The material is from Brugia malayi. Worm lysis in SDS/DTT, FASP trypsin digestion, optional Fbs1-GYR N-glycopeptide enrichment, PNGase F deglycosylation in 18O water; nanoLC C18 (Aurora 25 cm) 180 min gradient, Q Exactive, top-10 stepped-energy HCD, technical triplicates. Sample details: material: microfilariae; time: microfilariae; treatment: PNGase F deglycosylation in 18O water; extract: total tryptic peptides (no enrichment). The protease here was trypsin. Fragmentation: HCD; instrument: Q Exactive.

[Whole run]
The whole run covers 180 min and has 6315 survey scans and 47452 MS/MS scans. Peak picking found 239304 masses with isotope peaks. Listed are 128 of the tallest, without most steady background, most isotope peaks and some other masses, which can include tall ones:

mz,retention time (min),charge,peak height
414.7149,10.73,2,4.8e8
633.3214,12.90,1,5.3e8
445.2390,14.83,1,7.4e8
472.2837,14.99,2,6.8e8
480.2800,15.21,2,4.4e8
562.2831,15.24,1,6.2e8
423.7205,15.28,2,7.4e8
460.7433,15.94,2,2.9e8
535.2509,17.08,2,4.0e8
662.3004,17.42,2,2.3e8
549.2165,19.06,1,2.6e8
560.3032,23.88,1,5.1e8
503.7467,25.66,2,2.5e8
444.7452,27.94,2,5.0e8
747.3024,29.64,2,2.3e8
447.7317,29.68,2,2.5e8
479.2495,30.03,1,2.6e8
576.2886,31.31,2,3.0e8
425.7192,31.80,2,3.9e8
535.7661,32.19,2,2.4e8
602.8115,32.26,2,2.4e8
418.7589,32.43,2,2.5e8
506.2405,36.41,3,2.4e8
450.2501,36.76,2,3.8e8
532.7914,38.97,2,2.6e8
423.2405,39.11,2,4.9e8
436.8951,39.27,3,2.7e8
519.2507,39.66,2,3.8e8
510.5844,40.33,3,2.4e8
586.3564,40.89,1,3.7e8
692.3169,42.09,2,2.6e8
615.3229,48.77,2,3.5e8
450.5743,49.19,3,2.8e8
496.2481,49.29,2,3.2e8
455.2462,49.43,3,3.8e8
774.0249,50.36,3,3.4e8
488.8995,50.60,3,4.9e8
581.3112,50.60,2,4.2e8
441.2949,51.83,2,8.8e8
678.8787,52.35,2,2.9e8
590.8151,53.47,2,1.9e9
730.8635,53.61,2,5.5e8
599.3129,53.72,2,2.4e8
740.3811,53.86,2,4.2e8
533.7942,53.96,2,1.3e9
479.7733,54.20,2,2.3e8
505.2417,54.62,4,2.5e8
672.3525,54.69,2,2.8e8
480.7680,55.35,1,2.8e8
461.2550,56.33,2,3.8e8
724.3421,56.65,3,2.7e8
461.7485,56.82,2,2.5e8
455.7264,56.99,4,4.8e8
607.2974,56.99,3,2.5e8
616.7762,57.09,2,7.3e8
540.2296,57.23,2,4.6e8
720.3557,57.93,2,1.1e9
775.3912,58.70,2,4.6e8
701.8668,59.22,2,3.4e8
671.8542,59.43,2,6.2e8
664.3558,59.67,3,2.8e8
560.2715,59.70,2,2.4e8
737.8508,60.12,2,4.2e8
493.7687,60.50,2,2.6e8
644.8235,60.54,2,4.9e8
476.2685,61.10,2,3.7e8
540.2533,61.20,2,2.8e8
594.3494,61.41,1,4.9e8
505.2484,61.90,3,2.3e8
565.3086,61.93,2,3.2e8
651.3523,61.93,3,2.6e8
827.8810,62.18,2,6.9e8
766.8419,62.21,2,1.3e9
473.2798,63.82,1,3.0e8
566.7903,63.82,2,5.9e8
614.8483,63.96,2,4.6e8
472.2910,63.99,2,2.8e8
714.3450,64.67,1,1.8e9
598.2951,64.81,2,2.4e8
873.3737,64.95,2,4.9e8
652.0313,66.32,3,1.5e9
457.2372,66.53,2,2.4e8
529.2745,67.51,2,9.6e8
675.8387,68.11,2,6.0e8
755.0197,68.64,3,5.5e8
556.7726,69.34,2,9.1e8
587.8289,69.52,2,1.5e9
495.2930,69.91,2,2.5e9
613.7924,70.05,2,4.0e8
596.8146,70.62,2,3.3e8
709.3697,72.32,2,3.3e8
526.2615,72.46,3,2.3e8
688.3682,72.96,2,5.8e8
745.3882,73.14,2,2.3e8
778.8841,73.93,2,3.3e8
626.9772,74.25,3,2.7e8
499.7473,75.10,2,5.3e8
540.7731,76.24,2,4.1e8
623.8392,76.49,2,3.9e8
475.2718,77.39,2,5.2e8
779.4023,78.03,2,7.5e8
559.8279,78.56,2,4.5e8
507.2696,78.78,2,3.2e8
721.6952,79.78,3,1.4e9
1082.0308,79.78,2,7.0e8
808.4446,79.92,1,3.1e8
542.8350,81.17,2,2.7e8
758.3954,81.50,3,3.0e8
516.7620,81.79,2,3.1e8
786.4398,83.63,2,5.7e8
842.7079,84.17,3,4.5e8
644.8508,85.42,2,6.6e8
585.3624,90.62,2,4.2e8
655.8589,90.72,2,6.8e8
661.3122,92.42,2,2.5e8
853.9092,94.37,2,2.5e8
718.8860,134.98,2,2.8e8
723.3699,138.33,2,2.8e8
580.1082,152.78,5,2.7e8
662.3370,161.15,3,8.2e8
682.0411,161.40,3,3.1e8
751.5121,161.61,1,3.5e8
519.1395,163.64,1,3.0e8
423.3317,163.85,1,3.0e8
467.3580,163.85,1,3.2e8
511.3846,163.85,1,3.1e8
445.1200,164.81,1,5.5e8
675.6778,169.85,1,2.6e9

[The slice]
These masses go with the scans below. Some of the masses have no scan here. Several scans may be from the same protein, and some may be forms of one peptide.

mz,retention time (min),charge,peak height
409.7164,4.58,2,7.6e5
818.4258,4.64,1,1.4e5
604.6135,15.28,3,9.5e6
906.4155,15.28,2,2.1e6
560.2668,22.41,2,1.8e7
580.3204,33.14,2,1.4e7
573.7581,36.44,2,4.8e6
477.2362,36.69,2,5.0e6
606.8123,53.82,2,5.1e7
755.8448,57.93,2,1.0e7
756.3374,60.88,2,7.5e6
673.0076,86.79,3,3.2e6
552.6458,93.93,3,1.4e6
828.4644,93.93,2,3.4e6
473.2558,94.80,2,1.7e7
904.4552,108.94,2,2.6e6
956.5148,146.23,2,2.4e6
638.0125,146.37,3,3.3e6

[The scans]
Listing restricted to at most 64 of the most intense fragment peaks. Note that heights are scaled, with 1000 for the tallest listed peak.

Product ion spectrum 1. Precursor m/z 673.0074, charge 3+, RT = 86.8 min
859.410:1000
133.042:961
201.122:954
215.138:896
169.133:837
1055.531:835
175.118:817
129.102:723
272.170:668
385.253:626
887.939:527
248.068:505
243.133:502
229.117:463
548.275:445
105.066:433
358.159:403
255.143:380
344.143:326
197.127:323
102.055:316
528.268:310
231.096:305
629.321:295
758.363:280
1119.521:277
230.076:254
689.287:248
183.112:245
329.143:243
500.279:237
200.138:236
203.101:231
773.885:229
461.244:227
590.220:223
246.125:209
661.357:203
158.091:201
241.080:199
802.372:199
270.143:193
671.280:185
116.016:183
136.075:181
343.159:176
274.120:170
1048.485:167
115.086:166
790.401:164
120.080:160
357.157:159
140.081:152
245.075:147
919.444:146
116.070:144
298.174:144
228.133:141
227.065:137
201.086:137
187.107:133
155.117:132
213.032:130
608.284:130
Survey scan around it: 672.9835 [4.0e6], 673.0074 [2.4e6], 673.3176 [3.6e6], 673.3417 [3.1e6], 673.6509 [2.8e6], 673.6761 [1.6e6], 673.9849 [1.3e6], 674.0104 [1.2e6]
Putative peptide: LEDIDLAKAEEELSSAQR 99%
Protein: Bm13903 (Bm13903, A0A0H5SA45)
Fragment ions: 102.055 -> imm. E; 158.091 -> y1-17; 175.118 -> y1; 215.138 -> a2; 243.133 -> b2; 344.143 -> int. DID; 358.159 -> b3; 461.244 -> y4; 548.275 -> y5; 661.357 -> y6; 773.885 -> y14^2+; 790.401 -> y7; 887.939 -> y16^2+; 919.444 -> y8; 1048.485 -> y9; 1119.521 -> y10
Looks chimeric with: SC[Carbamidomethyl]INDVLC[Carbamidomethyl]PVTEEDIPR (3+, m/z 672.98): 248.068 -> b2; 272.170 -> y2; 385.253 -> y3; 500.279 -> y4; 590.220 -> b5; 629.321 -> y5; 689.287 -> b6; 758.363 -> y6; 802.372 -> b7; 859.410 -> y7; 1055.531 -> y9

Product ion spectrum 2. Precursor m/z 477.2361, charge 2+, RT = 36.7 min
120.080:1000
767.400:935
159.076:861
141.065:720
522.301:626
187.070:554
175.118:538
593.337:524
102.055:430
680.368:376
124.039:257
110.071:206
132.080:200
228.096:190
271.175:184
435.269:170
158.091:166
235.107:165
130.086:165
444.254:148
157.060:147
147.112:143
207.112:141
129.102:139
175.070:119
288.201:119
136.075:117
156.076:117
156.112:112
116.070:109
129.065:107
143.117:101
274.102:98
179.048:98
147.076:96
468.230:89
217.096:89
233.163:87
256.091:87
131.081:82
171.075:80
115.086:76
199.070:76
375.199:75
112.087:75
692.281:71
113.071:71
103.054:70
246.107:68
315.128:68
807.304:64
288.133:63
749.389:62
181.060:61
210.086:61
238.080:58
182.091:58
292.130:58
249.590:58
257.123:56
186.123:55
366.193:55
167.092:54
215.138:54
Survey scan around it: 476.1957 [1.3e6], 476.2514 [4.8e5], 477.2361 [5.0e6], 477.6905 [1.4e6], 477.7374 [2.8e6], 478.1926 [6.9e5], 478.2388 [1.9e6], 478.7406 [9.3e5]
Putative peptide: GESSASFLR 99%
Protein: BMA-UNC-44, isoform h (Bma-unc-44, A0A0J9XLP7)
Fragment ions: 102.055 -> imm. E; 112.087 -> imm. R-17; 120.080 -> imm. F; 147.076 -> int. SS-28; 157.060 -> int. SS-18; 158.091 -> y1-17; 159.076 -> a2; 175.070 -> int. SS; 175.118 -> y1; 187.070 -> b2; 207.112 -> int. SF-28; 217.096 -> int. SF-18; 235.107 -> int. SF; 246.107 -> a3; 256.091 -> b3-18; 271.175 -> y2-17; 274.102 -> b3; 288.201 -> y2; 375.199 -> y7-18^2+; 435.269 -> y3; 468.230 -> parent-18^2+; 522.301 -> y4; 593.337 -> y5; 680.368 -> y6; 749.389 -> y7-18; 767.400 -> y7

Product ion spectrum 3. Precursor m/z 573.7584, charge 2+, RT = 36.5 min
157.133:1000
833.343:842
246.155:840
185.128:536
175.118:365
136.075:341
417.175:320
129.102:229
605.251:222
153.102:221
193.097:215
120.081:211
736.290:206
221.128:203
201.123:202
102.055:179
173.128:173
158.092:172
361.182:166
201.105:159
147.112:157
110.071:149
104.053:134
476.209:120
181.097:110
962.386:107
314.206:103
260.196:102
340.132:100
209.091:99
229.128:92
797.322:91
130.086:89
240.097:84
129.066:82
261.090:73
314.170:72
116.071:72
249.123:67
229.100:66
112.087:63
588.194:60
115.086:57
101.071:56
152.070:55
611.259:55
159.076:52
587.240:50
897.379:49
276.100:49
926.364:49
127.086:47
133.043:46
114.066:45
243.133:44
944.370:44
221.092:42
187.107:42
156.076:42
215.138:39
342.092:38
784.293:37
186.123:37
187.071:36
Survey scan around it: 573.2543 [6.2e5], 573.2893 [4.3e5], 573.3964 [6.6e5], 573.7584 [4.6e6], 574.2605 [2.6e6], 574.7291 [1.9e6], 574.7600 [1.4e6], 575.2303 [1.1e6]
Putative peptide: ALEPMEDDAR 99%
Protein: Bm13903 (Bm13903, A0A0H5SA45)
Fragment ions: 102.055 -> imm. E; 104.053 -> imm. M; 112.087 -> imm. R-17; 157.133 -> a2; 158.092 -> y1-17; 159.076 -> int. DA-28; 175.118 -> y1; 185.128 -> b2; 187.071 -> int. DA; 201.105 -> int. PM-28; 215.138 -> int. LE-28; 229.100 -> int. PM; 229.128 -> y2-17; 243.133 -> int. LE; 246.155 -> y2; 261.090 -> int. ME; 314.170 -> b3; 361.182 -> y3; 417.175 -> y7^2+; 476.209 -> y4; 587.240 -> y5-18; 588.194 -> int. PMEDD; 605.251 -> y5; 736.290 -> y6; 833.343 -> y7; 944.370 -> y8-18; 962.386 -> y8

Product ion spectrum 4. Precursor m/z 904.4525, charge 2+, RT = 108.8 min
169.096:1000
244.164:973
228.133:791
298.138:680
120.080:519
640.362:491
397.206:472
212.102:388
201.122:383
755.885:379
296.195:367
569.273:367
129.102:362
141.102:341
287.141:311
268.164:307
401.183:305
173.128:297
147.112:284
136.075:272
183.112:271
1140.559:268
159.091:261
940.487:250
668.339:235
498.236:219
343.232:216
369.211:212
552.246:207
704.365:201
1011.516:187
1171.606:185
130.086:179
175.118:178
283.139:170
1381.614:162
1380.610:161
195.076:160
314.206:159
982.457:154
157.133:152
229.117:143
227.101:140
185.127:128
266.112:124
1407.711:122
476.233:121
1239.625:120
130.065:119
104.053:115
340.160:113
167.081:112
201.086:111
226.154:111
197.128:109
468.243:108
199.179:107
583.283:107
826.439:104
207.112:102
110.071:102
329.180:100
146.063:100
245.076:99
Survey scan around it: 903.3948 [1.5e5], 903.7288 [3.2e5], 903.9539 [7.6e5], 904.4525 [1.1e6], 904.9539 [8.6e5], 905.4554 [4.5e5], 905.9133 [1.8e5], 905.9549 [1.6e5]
Putative peptide: [Acetyl]-MINPAVEAGGWPAEVPK 99%
Protein: BMA-UNC-44, isoform h (Bma-unc-44, A0A0J9XLP7)
Fragment ions: 104.053 -> imm. M; 129.102 -> y1-18; 130.086 -> y1-17; 146.063 -> a1; 147.112 -> y1; 159.091 -> imm. W; 226.154 -> y2-18; 244.164 -> y2; 268.164 -> int. PAV; 283.139 -> int. NPA; 287.141 -> b2; 298.138 -> int. PAE; 343.232 -> y3; 397.206 -> int. PAVE; 401.183 -> b3; 468.243 -> int. PAVEA; 498.236 -> b4; 552.246 -> b5-17; 569.273 -> b5; 640.362 -> y6; 668.339 -> b6; 704.365 -> y14^2+; 826.439 -> y7; 940.487 -> y9; 982.457 -> b10; 1011.516 -> y10; 1140.559 -> y11; 1239.625 -> y12; 1407.711 -> y14

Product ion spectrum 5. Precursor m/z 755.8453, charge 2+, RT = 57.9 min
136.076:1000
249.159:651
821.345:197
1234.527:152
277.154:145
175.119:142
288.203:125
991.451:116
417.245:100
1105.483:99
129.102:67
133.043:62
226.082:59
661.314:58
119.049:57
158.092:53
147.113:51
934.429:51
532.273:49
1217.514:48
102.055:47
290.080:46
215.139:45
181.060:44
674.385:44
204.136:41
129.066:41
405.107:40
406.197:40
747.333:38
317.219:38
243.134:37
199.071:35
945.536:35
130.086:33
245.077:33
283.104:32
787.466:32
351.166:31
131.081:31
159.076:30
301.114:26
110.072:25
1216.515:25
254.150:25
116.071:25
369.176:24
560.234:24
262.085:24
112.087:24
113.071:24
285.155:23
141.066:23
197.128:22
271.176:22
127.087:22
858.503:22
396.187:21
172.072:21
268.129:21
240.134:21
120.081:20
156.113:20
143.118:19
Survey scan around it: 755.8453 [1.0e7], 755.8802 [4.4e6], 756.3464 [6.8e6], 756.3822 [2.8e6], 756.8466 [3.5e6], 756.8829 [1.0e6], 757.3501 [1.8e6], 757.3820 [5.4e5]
Putative peptide: YIENGLC[Carbamidomethyl]EDELR 99%
Protein: Tetraspanin (Bma-tsp-9, A3FM24)
Fragment ions: 102.055 -> imm. E; 112.087 -> imm. R-17; 133.043 -> imm. C(cam); 136.076 -> imm. Y; 158.092 -> y1-17; 172.072 -> int. NG; 175.119 -> y1; 215.139 -> int. IE-28; 243.134 -> int. IE; 245.077 -> int. ED; 249.159 -> a2; 262.085 -> int. C[Carbamidomethyl]E-28; 271.176 -> y2-17; 277.154 -> b2; 283.104 -> int. ENG-18; 285.155 -> int. NGL; 288.203 -> y2; 290.080 -> int. C[Carbamidomethyl]E; 301.114 -> int. ENG; 405.107 -> int. C[Carbamidomethyl]ED; 406.197 -> b3; 417.245 -> y3; 532.273 -> y4; 560.234 -> b5-17; 661.314 -> y5; 747.333 -> parent-17^2+; 821.345 -> y6; 934.429 -> y7; 991.451 -> y8; 1105.483 -> y9; 1216.515 -> y10-18; 1217.514 -> y10-17; 1234.527 -> y10
Looks chimeric with: YLEC[Carbamidomethyl]SALTQQGLK (2+, m/z 755.88): 147.113 -> y1; 317.219 -> y3; 674.385 -> y6; 787.466 -> y7; 858.503 -> y8; 945.536 -> y9

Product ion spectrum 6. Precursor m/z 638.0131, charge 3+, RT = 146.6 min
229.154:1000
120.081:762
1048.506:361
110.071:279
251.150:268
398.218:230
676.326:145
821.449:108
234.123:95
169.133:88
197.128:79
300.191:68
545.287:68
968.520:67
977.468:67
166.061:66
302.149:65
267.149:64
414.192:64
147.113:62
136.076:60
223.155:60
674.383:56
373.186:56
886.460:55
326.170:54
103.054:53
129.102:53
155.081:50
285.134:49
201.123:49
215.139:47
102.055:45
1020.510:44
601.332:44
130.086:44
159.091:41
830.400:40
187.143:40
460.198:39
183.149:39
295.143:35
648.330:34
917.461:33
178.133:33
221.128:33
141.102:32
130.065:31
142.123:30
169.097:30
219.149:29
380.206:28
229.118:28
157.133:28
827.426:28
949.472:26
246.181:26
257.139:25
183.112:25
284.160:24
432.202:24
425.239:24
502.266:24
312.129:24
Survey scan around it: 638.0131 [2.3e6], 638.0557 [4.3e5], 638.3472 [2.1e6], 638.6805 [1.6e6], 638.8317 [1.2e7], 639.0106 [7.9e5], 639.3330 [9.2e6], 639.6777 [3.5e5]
Putative peptide: LTFASPVEVFFNNTVVK 90%
Protein: Bm13903 (Bm13903, A0A0H5SA45)
Fragment ions: 102.055 -> imm. E; 120.081 -> imm. F; 129.102 -> y1-18; 130.086 -> y1-17; 147.113 -> y1; 183.112 -> int. TV-18; 187.143 -> a2; 197.128 -> b2-18; 201.123 -> int. TV; 215.139 -> b2; 229.118 -> int. VE; 229.154 -> y2-17; 246.181 -> y2; 267.149 -> int. FF-28; 284.160 -> int. SPV; 295.143 -> int. FF; 300.191 -> int. TVV; 326.170 -> int. PVE; 425.239 -> int. PVEV; 502.266 -> b5-18; 674.383 -> y6; 821.449 -> y7; 827.426 -> b8-18; 968.520 -> y8

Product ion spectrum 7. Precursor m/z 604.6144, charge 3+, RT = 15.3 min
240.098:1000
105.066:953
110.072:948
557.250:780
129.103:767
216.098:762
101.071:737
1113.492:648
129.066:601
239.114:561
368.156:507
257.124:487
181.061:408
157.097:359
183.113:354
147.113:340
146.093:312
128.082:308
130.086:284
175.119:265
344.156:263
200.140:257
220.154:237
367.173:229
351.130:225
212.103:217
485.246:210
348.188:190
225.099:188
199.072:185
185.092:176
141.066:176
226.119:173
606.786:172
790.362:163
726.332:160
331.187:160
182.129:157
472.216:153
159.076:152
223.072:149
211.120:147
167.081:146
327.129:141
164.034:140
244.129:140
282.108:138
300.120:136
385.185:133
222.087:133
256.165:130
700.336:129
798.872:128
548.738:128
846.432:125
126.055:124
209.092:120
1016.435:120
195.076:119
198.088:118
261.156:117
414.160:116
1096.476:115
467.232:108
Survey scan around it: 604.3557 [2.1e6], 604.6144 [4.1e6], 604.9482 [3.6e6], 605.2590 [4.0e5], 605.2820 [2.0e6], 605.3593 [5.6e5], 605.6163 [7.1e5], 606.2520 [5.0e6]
Putative peptide: SQQQQVPSDNSQHSNK 99%
Protein: BMA-UNC-44, isoform h (Bma-unc-44, A0A0J9XLP7)
Fragment ions: 101.071 -> imm. Q; 110.072 -> imm. H; 129.103 -> y1-18; 130.086 -> y1-17; 147.113 -> y1; 198.088 -> b2-18; 199.072 -> b2-17; 216.098 -> b2; 244.129 -> y2-17; 261.156 -> y2; 282.108 -> int. PSD-18; 300.120 -> int. PSD; 327.129 -> b3-17; 344.156 -> b3; 348.188 -> y3; 385.185 -> int. QQQ; 414.160 -> int. PSDN; 467.232 -> y4-18; 472.216 -> b4; 485.246 -> y4; 548.738 -> y10-17^2+; 557.250 -> y10^2+; 606.786 -> y11^2+; 700.336 -> y6; 726.332 -> y13-17^2+; 790.362 -> y14-17^2+; 798.872 -> y14^2+; 1016.435 -> y9; 1096.476 -> y10-17; 1113.492 -> y10

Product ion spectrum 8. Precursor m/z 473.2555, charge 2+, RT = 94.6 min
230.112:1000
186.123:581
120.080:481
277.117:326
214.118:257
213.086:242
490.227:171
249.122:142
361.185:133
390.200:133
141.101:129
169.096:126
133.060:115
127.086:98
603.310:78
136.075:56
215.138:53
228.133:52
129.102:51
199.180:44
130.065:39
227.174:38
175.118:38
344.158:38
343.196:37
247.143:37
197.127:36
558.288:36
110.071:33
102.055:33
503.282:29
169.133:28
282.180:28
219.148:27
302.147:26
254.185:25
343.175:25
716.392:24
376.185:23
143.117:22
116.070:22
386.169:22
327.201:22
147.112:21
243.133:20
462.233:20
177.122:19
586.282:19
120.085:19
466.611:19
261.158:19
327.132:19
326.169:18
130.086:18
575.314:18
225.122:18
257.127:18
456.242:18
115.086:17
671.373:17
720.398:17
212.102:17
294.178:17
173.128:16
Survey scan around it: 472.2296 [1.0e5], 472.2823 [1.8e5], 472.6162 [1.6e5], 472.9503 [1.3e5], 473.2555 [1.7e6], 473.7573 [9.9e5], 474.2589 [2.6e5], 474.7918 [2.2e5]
Putative peptide: TQLLM[Oxidation]INP 75%; TQLLMINP[Oxidation] 20%
The site of the modification is ambiguous.
Protein: BMA-UNC-44, isoform h (Bma-unc-44, A0A0J9XLP7)
Fragment ions, taking the likeliest candidate: 116.070 -> y1; 212.102 -> b2-18; 213.086 -> b2-17; 230.112 -> b2; 326.169 -> b3-17; 343.196 -> b3; 490.227 -> y4; 575.314 -> a5; 586.282 -> b5-17; 603.310 -> b5; 716.392 -> b6

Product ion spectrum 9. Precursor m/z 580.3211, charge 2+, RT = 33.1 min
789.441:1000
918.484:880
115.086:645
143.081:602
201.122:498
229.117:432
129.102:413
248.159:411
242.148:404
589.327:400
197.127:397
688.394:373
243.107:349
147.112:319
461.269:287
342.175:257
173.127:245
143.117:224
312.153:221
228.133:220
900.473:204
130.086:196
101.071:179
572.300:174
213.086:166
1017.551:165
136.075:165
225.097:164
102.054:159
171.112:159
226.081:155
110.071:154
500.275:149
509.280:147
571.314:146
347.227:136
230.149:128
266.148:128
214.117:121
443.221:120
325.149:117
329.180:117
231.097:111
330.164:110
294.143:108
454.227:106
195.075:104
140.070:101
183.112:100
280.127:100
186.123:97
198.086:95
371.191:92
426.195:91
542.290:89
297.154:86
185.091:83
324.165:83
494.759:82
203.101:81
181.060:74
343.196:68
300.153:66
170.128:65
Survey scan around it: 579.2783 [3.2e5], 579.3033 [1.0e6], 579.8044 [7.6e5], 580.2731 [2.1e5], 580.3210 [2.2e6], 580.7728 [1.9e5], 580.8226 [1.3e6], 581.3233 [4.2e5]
Putative peptide: AAVETVQNVTK 99%
Protein: Bm13903 (Bm13903, A0A0H5SA45)
Fragment ions: 101.071 -> imm. Q; 102.054 -> imm. E; 115.086 -> a2; 129.102 -> y1-18; 130.086 -> y1-17; 143.081 -> b2; 143.117 -> int. AV-28; 147.112 -> y1; 171.112 -> int. AV; 173.127 -> int. TV-28; 183.112 -> int. TV-18; 186.123 -> int. NV-28; 201.122 -> int. TV; 203.101 -> int. ET-28; 213.086 -> int. ET-18; 214.117 -> int. NV; 228.133 -> int. VQ; 229.117 -> int. VE; 230.149 -> y2-18; 231.097 -> int. ET; 242.148 -> b3; 243.107 -> int. QN; 248.159 -> y2; 300.153 -> int. AVE; 312.153 -> int. VET-18; 329.180 -> int. TVQ; 330.164 -> int. VET; 342.175 -> int. VQN; 343.196 -> a4; 347.227 -> y3; 371.191 -> b4; 443.221 -> int. TVQN; 454.227 -> b5-18; 461.269 -> y4; 500.275 -> y9-18^2+; 509.280 -> y9^2+; 572.300 -> y5-17; 589.327 -> y5; 688.394 -> y6; 789.441 -> y7; 900.473 -> y8-18; 918.484 -> y8; 1017.551 -> y9

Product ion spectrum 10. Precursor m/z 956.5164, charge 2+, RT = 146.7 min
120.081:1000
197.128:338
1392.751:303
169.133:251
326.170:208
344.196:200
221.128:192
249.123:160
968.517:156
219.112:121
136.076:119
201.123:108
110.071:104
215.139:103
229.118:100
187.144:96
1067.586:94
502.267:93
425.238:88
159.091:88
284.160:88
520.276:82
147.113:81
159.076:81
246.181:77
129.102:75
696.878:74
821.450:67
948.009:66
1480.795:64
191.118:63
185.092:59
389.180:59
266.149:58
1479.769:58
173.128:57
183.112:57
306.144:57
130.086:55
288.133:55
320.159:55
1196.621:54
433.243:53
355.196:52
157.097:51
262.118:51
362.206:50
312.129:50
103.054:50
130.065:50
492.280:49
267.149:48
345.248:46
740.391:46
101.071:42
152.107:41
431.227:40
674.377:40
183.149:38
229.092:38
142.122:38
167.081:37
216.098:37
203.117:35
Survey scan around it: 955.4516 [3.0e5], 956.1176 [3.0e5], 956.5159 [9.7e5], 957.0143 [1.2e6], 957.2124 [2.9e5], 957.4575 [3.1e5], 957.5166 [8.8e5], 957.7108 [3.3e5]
The same neutral mass as scan 6, in a different charge state and at about the same time. Recurring here: scan 6's b2, y1, y2, y6, y7 and y8.
Putative peptide: LTFASPVEVFFNNTVVK 99%
Protein: Bm13903 (Bm13903, A0A0H5SA45)
Fragment ions: 120.081 -> imm. F; 129.102 -> y1-18; 130.086 -> y1-17; 147.113 -> y1; 157.097 -> int. SP-28; 159.076 -> int. AS; 167.081 -> int. SP-18; 173.128 -> int. TV-28; 183.112 -> int. TV-18; 185.092 -> int. SP; 187.144 -> a2; 191.118 -> int. FA-28; 197.128 -> b2-18; 201.123 -> int. TV; 215.139 -> b2; 216.098 -> int. NT; 219.112 -> int. FA; 221.128 -> int. TF-28; 229.092 -> int. NN; 229.118 -> int. VE; 246.181 -> y2; 249.123 -> int. TF; 262.118 -> int. FN; 266.149 -> int. SPV-18; 284.160 -> int. SPV; 288.133 -> int. FAS-18; 306.144 -> int. FAS; 320.159 -> int. TFA; 326.170 -> int. PVE; 344.196 -> b3-18; 345.248 -> y3; 355.196 -> int. ASPV; 362.206 -> b3; 425.238 -> int. PVEV; 433.243 -> b4; 492.280 -> a5; 502.267 -> b5-18; 520.276 -> b5; 674.377 -> y6; 696.878 -> y12^2+; 740.391 -> y13^2+; 821.450 -> y7; 968.517 -> y8; 1067.586 -> y9; 1196.621 -> y10; 1392.751 -> y12; 1479.769 -> y13

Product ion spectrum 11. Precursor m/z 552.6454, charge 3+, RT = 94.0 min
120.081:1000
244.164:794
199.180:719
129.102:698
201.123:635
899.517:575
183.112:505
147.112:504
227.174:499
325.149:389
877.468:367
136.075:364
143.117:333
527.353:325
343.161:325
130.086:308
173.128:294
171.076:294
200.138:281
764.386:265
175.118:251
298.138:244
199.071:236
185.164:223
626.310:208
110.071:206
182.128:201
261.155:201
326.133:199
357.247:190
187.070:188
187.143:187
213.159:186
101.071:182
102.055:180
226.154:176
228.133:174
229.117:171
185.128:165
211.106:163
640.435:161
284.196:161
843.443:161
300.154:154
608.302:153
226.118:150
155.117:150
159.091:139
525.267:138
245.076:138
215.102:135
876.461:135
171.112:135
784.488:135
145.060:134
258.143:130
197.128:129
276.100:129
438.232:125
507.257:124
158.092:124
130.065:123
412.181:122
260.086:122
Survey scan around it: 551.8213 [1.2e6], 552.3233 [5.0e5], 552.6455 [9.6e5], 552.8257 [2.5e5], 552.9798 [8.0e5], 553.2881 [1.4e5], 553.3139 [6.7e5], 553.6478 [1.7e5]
Putative peptide: QVDISTLN[Deamidated]GSIGILPK 90%
Protein: Bm13903 (Bm13903, A0A0H5SA45)
Fragment ions: 101.071 -> a1; 129.102 -> y1-18; 130.086 -> y1-17; 147.112 -> y1; 200.138 -> a2; 211.106 -> b2-17; 226.154 -> y2-18; 228.133 -> b2; 244.164 -> y2; 258.143 -> int. GSI; 260.086 -> int. N[Deamidated]GS; 284.196 -> int. IGI; 325.149 -> b3-18; 326.133 -> b3-17; 343.161 -> b3; 357.247 -> y3; 438.232 -> b4-18; 525.267 -> b5-18; 527.353 -> y5; 626.310 -> b6-18; 640.435 -> y6; 784.488 -> y8; 899.517 -> y9

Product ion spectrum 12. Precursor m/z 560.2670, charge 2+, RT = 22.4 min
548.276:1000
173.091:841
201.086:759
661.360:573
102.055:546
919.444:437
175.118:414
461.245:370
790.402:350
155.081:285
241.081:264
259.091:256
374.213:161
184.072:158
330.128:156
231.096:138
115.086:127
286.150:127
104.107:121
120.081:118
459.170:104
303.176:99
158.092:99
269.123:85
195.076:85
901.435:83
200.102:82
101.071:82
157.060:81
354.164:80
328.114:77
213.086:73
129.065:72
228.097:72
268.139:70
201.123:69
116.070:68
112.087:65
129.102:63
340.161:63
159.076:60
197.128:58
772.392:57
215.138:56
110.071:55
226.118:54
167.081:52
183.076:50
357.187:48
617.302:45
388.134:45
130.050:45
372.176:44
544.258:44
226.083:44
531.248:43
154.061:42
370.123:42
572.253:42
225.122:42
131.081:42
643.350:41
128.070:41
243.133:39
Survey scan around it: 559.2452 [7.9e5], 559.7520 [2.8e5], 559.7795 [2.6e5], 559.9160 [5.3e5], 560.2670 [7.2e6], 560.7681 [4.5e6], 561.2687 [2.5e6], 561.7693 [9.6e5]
Compared with scan 1, the neutral mass is about 897.48 Da lighter. Shared peaks include scan 1's y1, y4, y5, y6, y7 and y8.
Putative peptide: AEEELSSAQR 99%
Protein: Bm13903 (Bm13903, A0A0H5SA45)
Fragment ions: 101.071 -> imm. Q; 102.055 -> imm. E; 112.087 -> imm. R-17; 131.081 -> int. SA-28; 158.092 -> y1-17; 159.076 -> int. SA; 173.091 -> a2; 175.118 -> y1; 183.076 -> b2-18; 200.102 -> int. AQ; 201.086 -> b2; 201.123 -> int. LS; 215.138 -> int. EL-28; 225.122 -> int. EL-18; 231.096 -> int. EE-28; 241.081 -> int. EE-18; 243.133 -> int. EL; 259.091 -> int. EE; 286.150 -> y2-17; 303.176 -> y2; 330.128 -> b3; 354.164 -> int. EEL-18; 357.187 -> y3-17; 370.123 -> int. EEE-18; 372.176 -> int. EEL; 374.213 -> y3; 388.134 -> int. EEE; 459.170 -> b4; 461.245 -> y4; 531.248 -> y5-17; 544.258 -> a5; 548.276 -> y5; 572.253 -> b5; 643.350 -> y6-18; 661.360 -> y6; 772.392 -> y7-18; 790.402 -> y7; 901.435 -> y8-18; 919.444 -> y8

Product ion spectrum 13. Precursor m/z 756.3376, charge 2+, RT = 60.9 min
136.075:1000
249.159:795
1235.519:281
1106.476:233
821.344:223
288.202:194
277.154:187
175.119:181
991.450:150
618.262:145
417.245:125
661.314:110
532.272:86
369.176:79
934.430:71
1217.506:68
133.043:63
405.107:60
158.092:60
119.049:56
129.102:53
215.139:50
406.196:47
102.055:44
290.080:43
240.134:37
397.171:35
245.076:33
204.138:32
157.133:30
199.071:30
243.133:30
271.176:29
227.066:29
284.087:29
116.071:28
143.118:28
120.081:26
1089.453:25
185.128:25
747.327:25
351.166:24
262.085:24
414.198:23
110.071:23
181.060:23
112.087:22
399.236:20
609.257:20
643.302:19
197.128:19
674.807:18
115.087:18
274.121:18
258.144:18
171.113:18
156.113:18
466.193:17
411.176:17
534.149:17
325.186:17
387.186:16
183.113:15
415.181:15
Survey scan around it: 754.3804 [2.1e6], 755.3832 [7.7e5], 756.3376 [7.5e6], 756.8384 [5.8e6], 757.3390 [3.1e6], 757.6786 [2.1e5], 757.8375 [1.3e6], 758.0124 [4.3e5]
Relative to scan 5, the neutral mass is about 0.98 Da heavier. The peaks in common include that scan's y1, y2, y3, y4, y5, y6, y7 and y8. Moved by the same mass: that scan's y9 to 1106.476, y10 to 1235.519.
Putative peptide: YIEN[Deamidated]GLC[Carbamidomethyl]EDELR 99%
Protein: Tetraspanin (Bma-tsp-9, A3FM24)
Fragment ions: 102.055 -> imm. E; 112.087 -> imm. R-17; 133.043 -> imm. C(cam); 136.075 -> imm. Y; 143.118 -> int. GL-28; 158.092 -> y1-17; 171.113 -> int. GL; 175.119 -> y1; 215.139 -> int. IE-28; 227.066 -> int. EN[Deamidated]-18; 243.133 -> int. IE; 245.076 -> int. EN[Deamidated]; 249.159 -> a2; 262.085 -> int. C[Carbamidomethyl]E-28; 271.176 -> y2-17; 274.121 -> int. LC[Carbamidomethyl]; 277.154 -> b2; 288.202 -> y2; 290.080 -> int. C[Carbamidomethyl]E; 399.236 -> y3-18; 405.107 -> int. C[Carbamidomethyl]ED; 406.196 -> b3; 411.176 -> y6^2+; 415.181 -> int. IEN[Deamidated]G; 417.245 -> y3; 532.272 -> y4; 534.149 -> int. C[Carbamidomethyl]EDE; 609.257 -> y10-18^2+; 618.262 -> y10^2+; 643.302 -> y5-18; 661.314 -> y5; 674.807 -> y11^2+; 747.327 -> parent-18^2+; 821.344 -> y6; 934.430 -> y7; 991.450 -> y8; 1089.453 -> y9-17; 1106.476 -> y9; 1217.506 -> y10-18; 1235.519 -> y10

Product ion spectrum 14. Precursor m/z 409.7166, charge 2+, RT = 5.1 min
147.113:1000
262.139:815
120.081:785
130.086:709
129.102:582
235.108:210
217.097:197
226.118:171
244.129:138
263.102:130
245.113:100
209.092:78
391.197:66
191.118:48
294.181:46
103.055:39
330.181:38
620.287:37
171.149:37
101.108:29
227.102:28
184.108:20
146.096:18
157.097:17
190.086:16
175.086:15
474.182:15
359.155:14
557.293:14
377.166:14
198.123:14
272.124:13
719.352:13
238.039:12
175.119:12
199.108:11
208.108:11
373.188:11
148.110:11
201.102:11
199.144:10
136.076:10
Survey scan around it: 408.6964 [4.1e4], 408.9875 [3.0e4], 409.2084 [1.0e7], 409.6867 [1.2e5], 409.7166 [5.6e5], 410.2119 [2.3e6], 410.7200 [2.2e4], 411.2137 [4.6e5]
Putative peptide: VVDKDDK 95%
Protein: Bm13903 (Bm13903, A0A0H5SA45)
Fragment ions: 101.108 -> imm. K; 129.102 -> y1-18; 130.086 -> y1-17; 147.113 -> y1; 171.149 -> a2; 199.144 -> b2; 244.129 -> y2-18; 245.113 -> y2-17; 262.139 -> y2; 359.155 -> y3-18; 377.166 -> y3; 474.182 -> int. DKDD; 557.293 -> b5; 620.287 -> y5; 719.352 -> y6

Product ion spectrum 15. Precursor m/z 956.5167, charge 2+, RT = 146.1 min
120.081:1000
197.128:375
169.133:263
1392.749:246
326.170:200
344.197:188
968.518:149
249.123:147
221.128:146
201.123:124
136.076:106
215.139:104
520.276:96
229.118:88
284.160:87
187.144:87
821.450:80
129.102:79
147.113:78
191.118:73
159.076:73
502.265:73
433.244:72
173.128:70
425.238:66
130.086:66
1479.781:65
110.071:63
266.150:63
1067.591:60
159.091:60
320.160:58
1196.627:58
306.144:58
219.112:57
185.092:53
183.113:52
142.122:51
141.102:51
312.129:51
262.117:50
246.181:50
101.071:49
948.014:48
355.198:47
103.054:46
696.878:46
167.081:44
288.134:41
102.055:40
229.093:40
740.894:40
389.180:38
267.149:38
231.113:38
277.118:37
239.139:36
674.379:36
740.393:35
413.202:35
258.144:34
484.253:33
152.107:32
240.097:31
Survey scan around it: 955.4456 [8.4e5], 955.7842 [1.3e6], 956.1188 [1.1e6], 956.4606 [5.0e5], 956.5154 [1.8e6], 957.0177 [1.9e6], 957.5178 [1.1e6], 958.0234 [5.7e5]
The same precursor as scan 10. Recurring here: scan 10's y7, y8, y9, y10, y12, y12^2+, y13 and y13^2+.
Putative peptide: LTFASPVEVFFNNTVVK 99%
Protein: Bm13903 (Bm13903, A0A0H5SA45)
Fragment ions: 102.055 -> imm. E; 120.081 -> imm. F; 129.102 -> y1-18; 130.086 -> y1-17; 147.113 -> y1; 159.076 -> int. AS; 167.081 -> int. SP-18; 173.128 -> int. TV-28; 183.113 -> int. TV-18; 185.092 -> int. SP; 187.144 -> a2; 191.118 -> int. FA-28; 197.128 -> b2-18; 201.123 -> int. TV; 215.139 -> b2; 219.112 -> int. FA; 221.128 -> int. TF-28; 229.093 -> int. NN; 229.118 -> int. VE; 231.113 -> int. TF-18; 246.181 -> y2; 249.123 -> int. TF; 262.117 -> int. FN; 266.150 -> int. SPV-18; 284.160 -> int. SPV; 288.134 -> int. FAS-18; 306.144 -> int. FAS; 320.160 -> int. TFA; 326.170 -> int. PVE; 344.197 -> b3-18; 355.198 -> int. ASPV; 413.202 -> int. SPVE; 425.238 -> int. PVEV; 433.244 -> b4; 502.265 -> b5-18; 520.276 -> b5; 674.379 -> y6; 696.878 -> y12^2+; 740.393 -> y13^2+; 740.894 -> y13^2+ isotope; 821.450 -> y7; 968.518 -> y8; 1067.591 -> y9; 1196.627 -> y10; 1392.749 -> y12; 1479.781 -> y13

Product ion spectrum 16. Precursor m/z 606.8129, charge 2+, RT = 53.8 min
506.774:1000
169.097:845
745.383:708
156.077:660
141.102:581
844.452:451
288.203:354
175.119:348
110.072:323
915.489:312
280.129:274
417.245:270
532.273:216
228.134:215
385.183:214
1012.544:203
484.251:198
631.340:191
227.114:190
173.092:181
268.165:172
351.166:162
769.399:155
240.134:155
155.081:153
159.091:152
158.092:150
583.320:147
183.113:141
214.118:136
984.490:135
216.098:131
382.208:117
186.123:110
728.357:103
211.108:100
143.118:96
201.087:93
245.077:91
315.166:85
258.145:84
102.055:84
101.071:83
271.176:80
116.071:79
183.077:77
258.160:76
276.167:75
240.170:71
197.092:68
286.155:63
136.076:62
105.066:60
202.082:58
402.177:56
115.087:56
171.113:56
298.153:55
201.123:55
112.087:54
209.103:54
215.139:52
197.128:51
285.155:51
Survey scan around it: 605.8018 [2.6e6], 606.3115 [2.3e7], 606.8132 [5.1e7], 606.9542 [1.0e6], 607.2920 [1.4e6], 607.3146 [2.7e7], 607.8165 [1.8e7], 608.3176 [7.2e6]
Putative peptide: EAPAVNVDELR 99%
Protein: Bm13903 (Bm13903, A0A0H5SA45)
Fragment ions: 102.055 -> a1; 112.087 -> imm. R-17; 141.102 -> int. AP-28; 143.118 -> int. AV-28; 158.092 -> y1-17; 169.097 -> int. AP; 171.113 -> int. AV; 173.092 -> a2; 175.119 -> y1; 183.077 -> b2-18; 186.123 -> int. VN-28; 201.087 -> b2; 214.118 -> int. VN; 240.134 -> int. APA; 245.077 -> int. DE; 268.165 -> int. PAV; 271.176 -> y2-17; 280.129 -> b3-18; 285.155 -> int. AVN; 288.203 -> y2; 351.166 -> b4-18; 382.208 -> int. PAVN; 417.245 -> y3; 506.774 -> y9^2+; 532.273 -> y4; 631.340 -> y5; 728.357 -> y6-17; 745.383 -> y6; 844.452 -> y7; 915.489 -> y8; 1012.544 -> y9

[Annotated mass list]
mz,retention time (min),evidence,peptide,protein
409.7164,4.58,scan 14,VVDKDDK,Bm13903 (A0A0H5SA45)
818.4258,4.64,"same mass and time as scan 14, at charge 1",VVDKDDK,Bm13903 (A0A0H5SA45)
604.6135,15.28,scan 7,SQQQQVPSDNSQHSNK,Bma-unc-44
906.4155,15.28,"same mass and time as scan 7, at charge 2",SQQQQVPSDNSQHSNK,Bma-unc-44
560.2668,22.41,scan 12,AEEELSSAQR,Bm13903 (A0A0H5SA45)
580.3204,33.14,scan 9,AAVETVQNVTK,Bm13903 (A0A0H5SA45)
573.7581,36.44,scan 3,ALEPMEDDAR,Bm13903 (A0A0H5SA45)
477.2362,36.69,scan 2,GESSASFLR,Bma-unc-44
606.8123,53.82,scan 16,EAPAVNVDELR,Bm13903 (A0A0H5SA45)
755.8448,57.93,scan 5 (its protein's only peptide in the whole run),YIENGLC[Carbamidomethyl]EDELR,Bma-tsp-9 (rests on one peptide)
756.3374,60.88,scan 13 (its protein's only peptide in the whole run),YIEN[Deamidated]GLC[Carbamidomethyl]EDELR,Bma-tsp-9 (rests on one peptide)
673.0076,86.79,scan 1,LEDIDLAKAEEELSSAQR,Bm13903 (A0A0H5SA45)
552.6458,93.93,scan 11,QVDISTLN[Deamidated]GSIGILPK,Bm13903 (A0A0H5SA45)
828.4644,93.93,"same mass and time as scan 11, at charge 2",QVDISTLN[Deamidated]GSIGILPK,Bm13903 (A0A0H5SA45)
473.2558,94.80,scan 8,TQLLM[Oxidation]INP (site uncertain),Bma-unc-44
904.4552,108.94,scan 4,[Acetyl]-MINPAVEAGGWPAEVPK,Bma-unc-44
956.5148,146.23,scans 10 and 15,LTFASPVEVFFNNTVVK,Bm13903 (A0A0H5SA45)
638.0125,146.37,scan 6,LTFASPVEVFFNNTVVK,Bm13903 (A0A0H5SA45)

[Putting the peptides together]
- Scans 1, 3, 6, 9, 10, 11, 12, 14, 15 and 16: 8 peptides of Bm13903 (Bm13903, A0A0H5SA45). These scans cover residues 78-132, 147-153, 182-199 and 201-210 of its 232 residues.
- Scans 2, 4, 7 and 8: 4 peptides of BMA-UNC-44, isoform h (Bma-unc-44, A0A0J9XLP7). These scans cover residues 33-78 of its 5679 residues.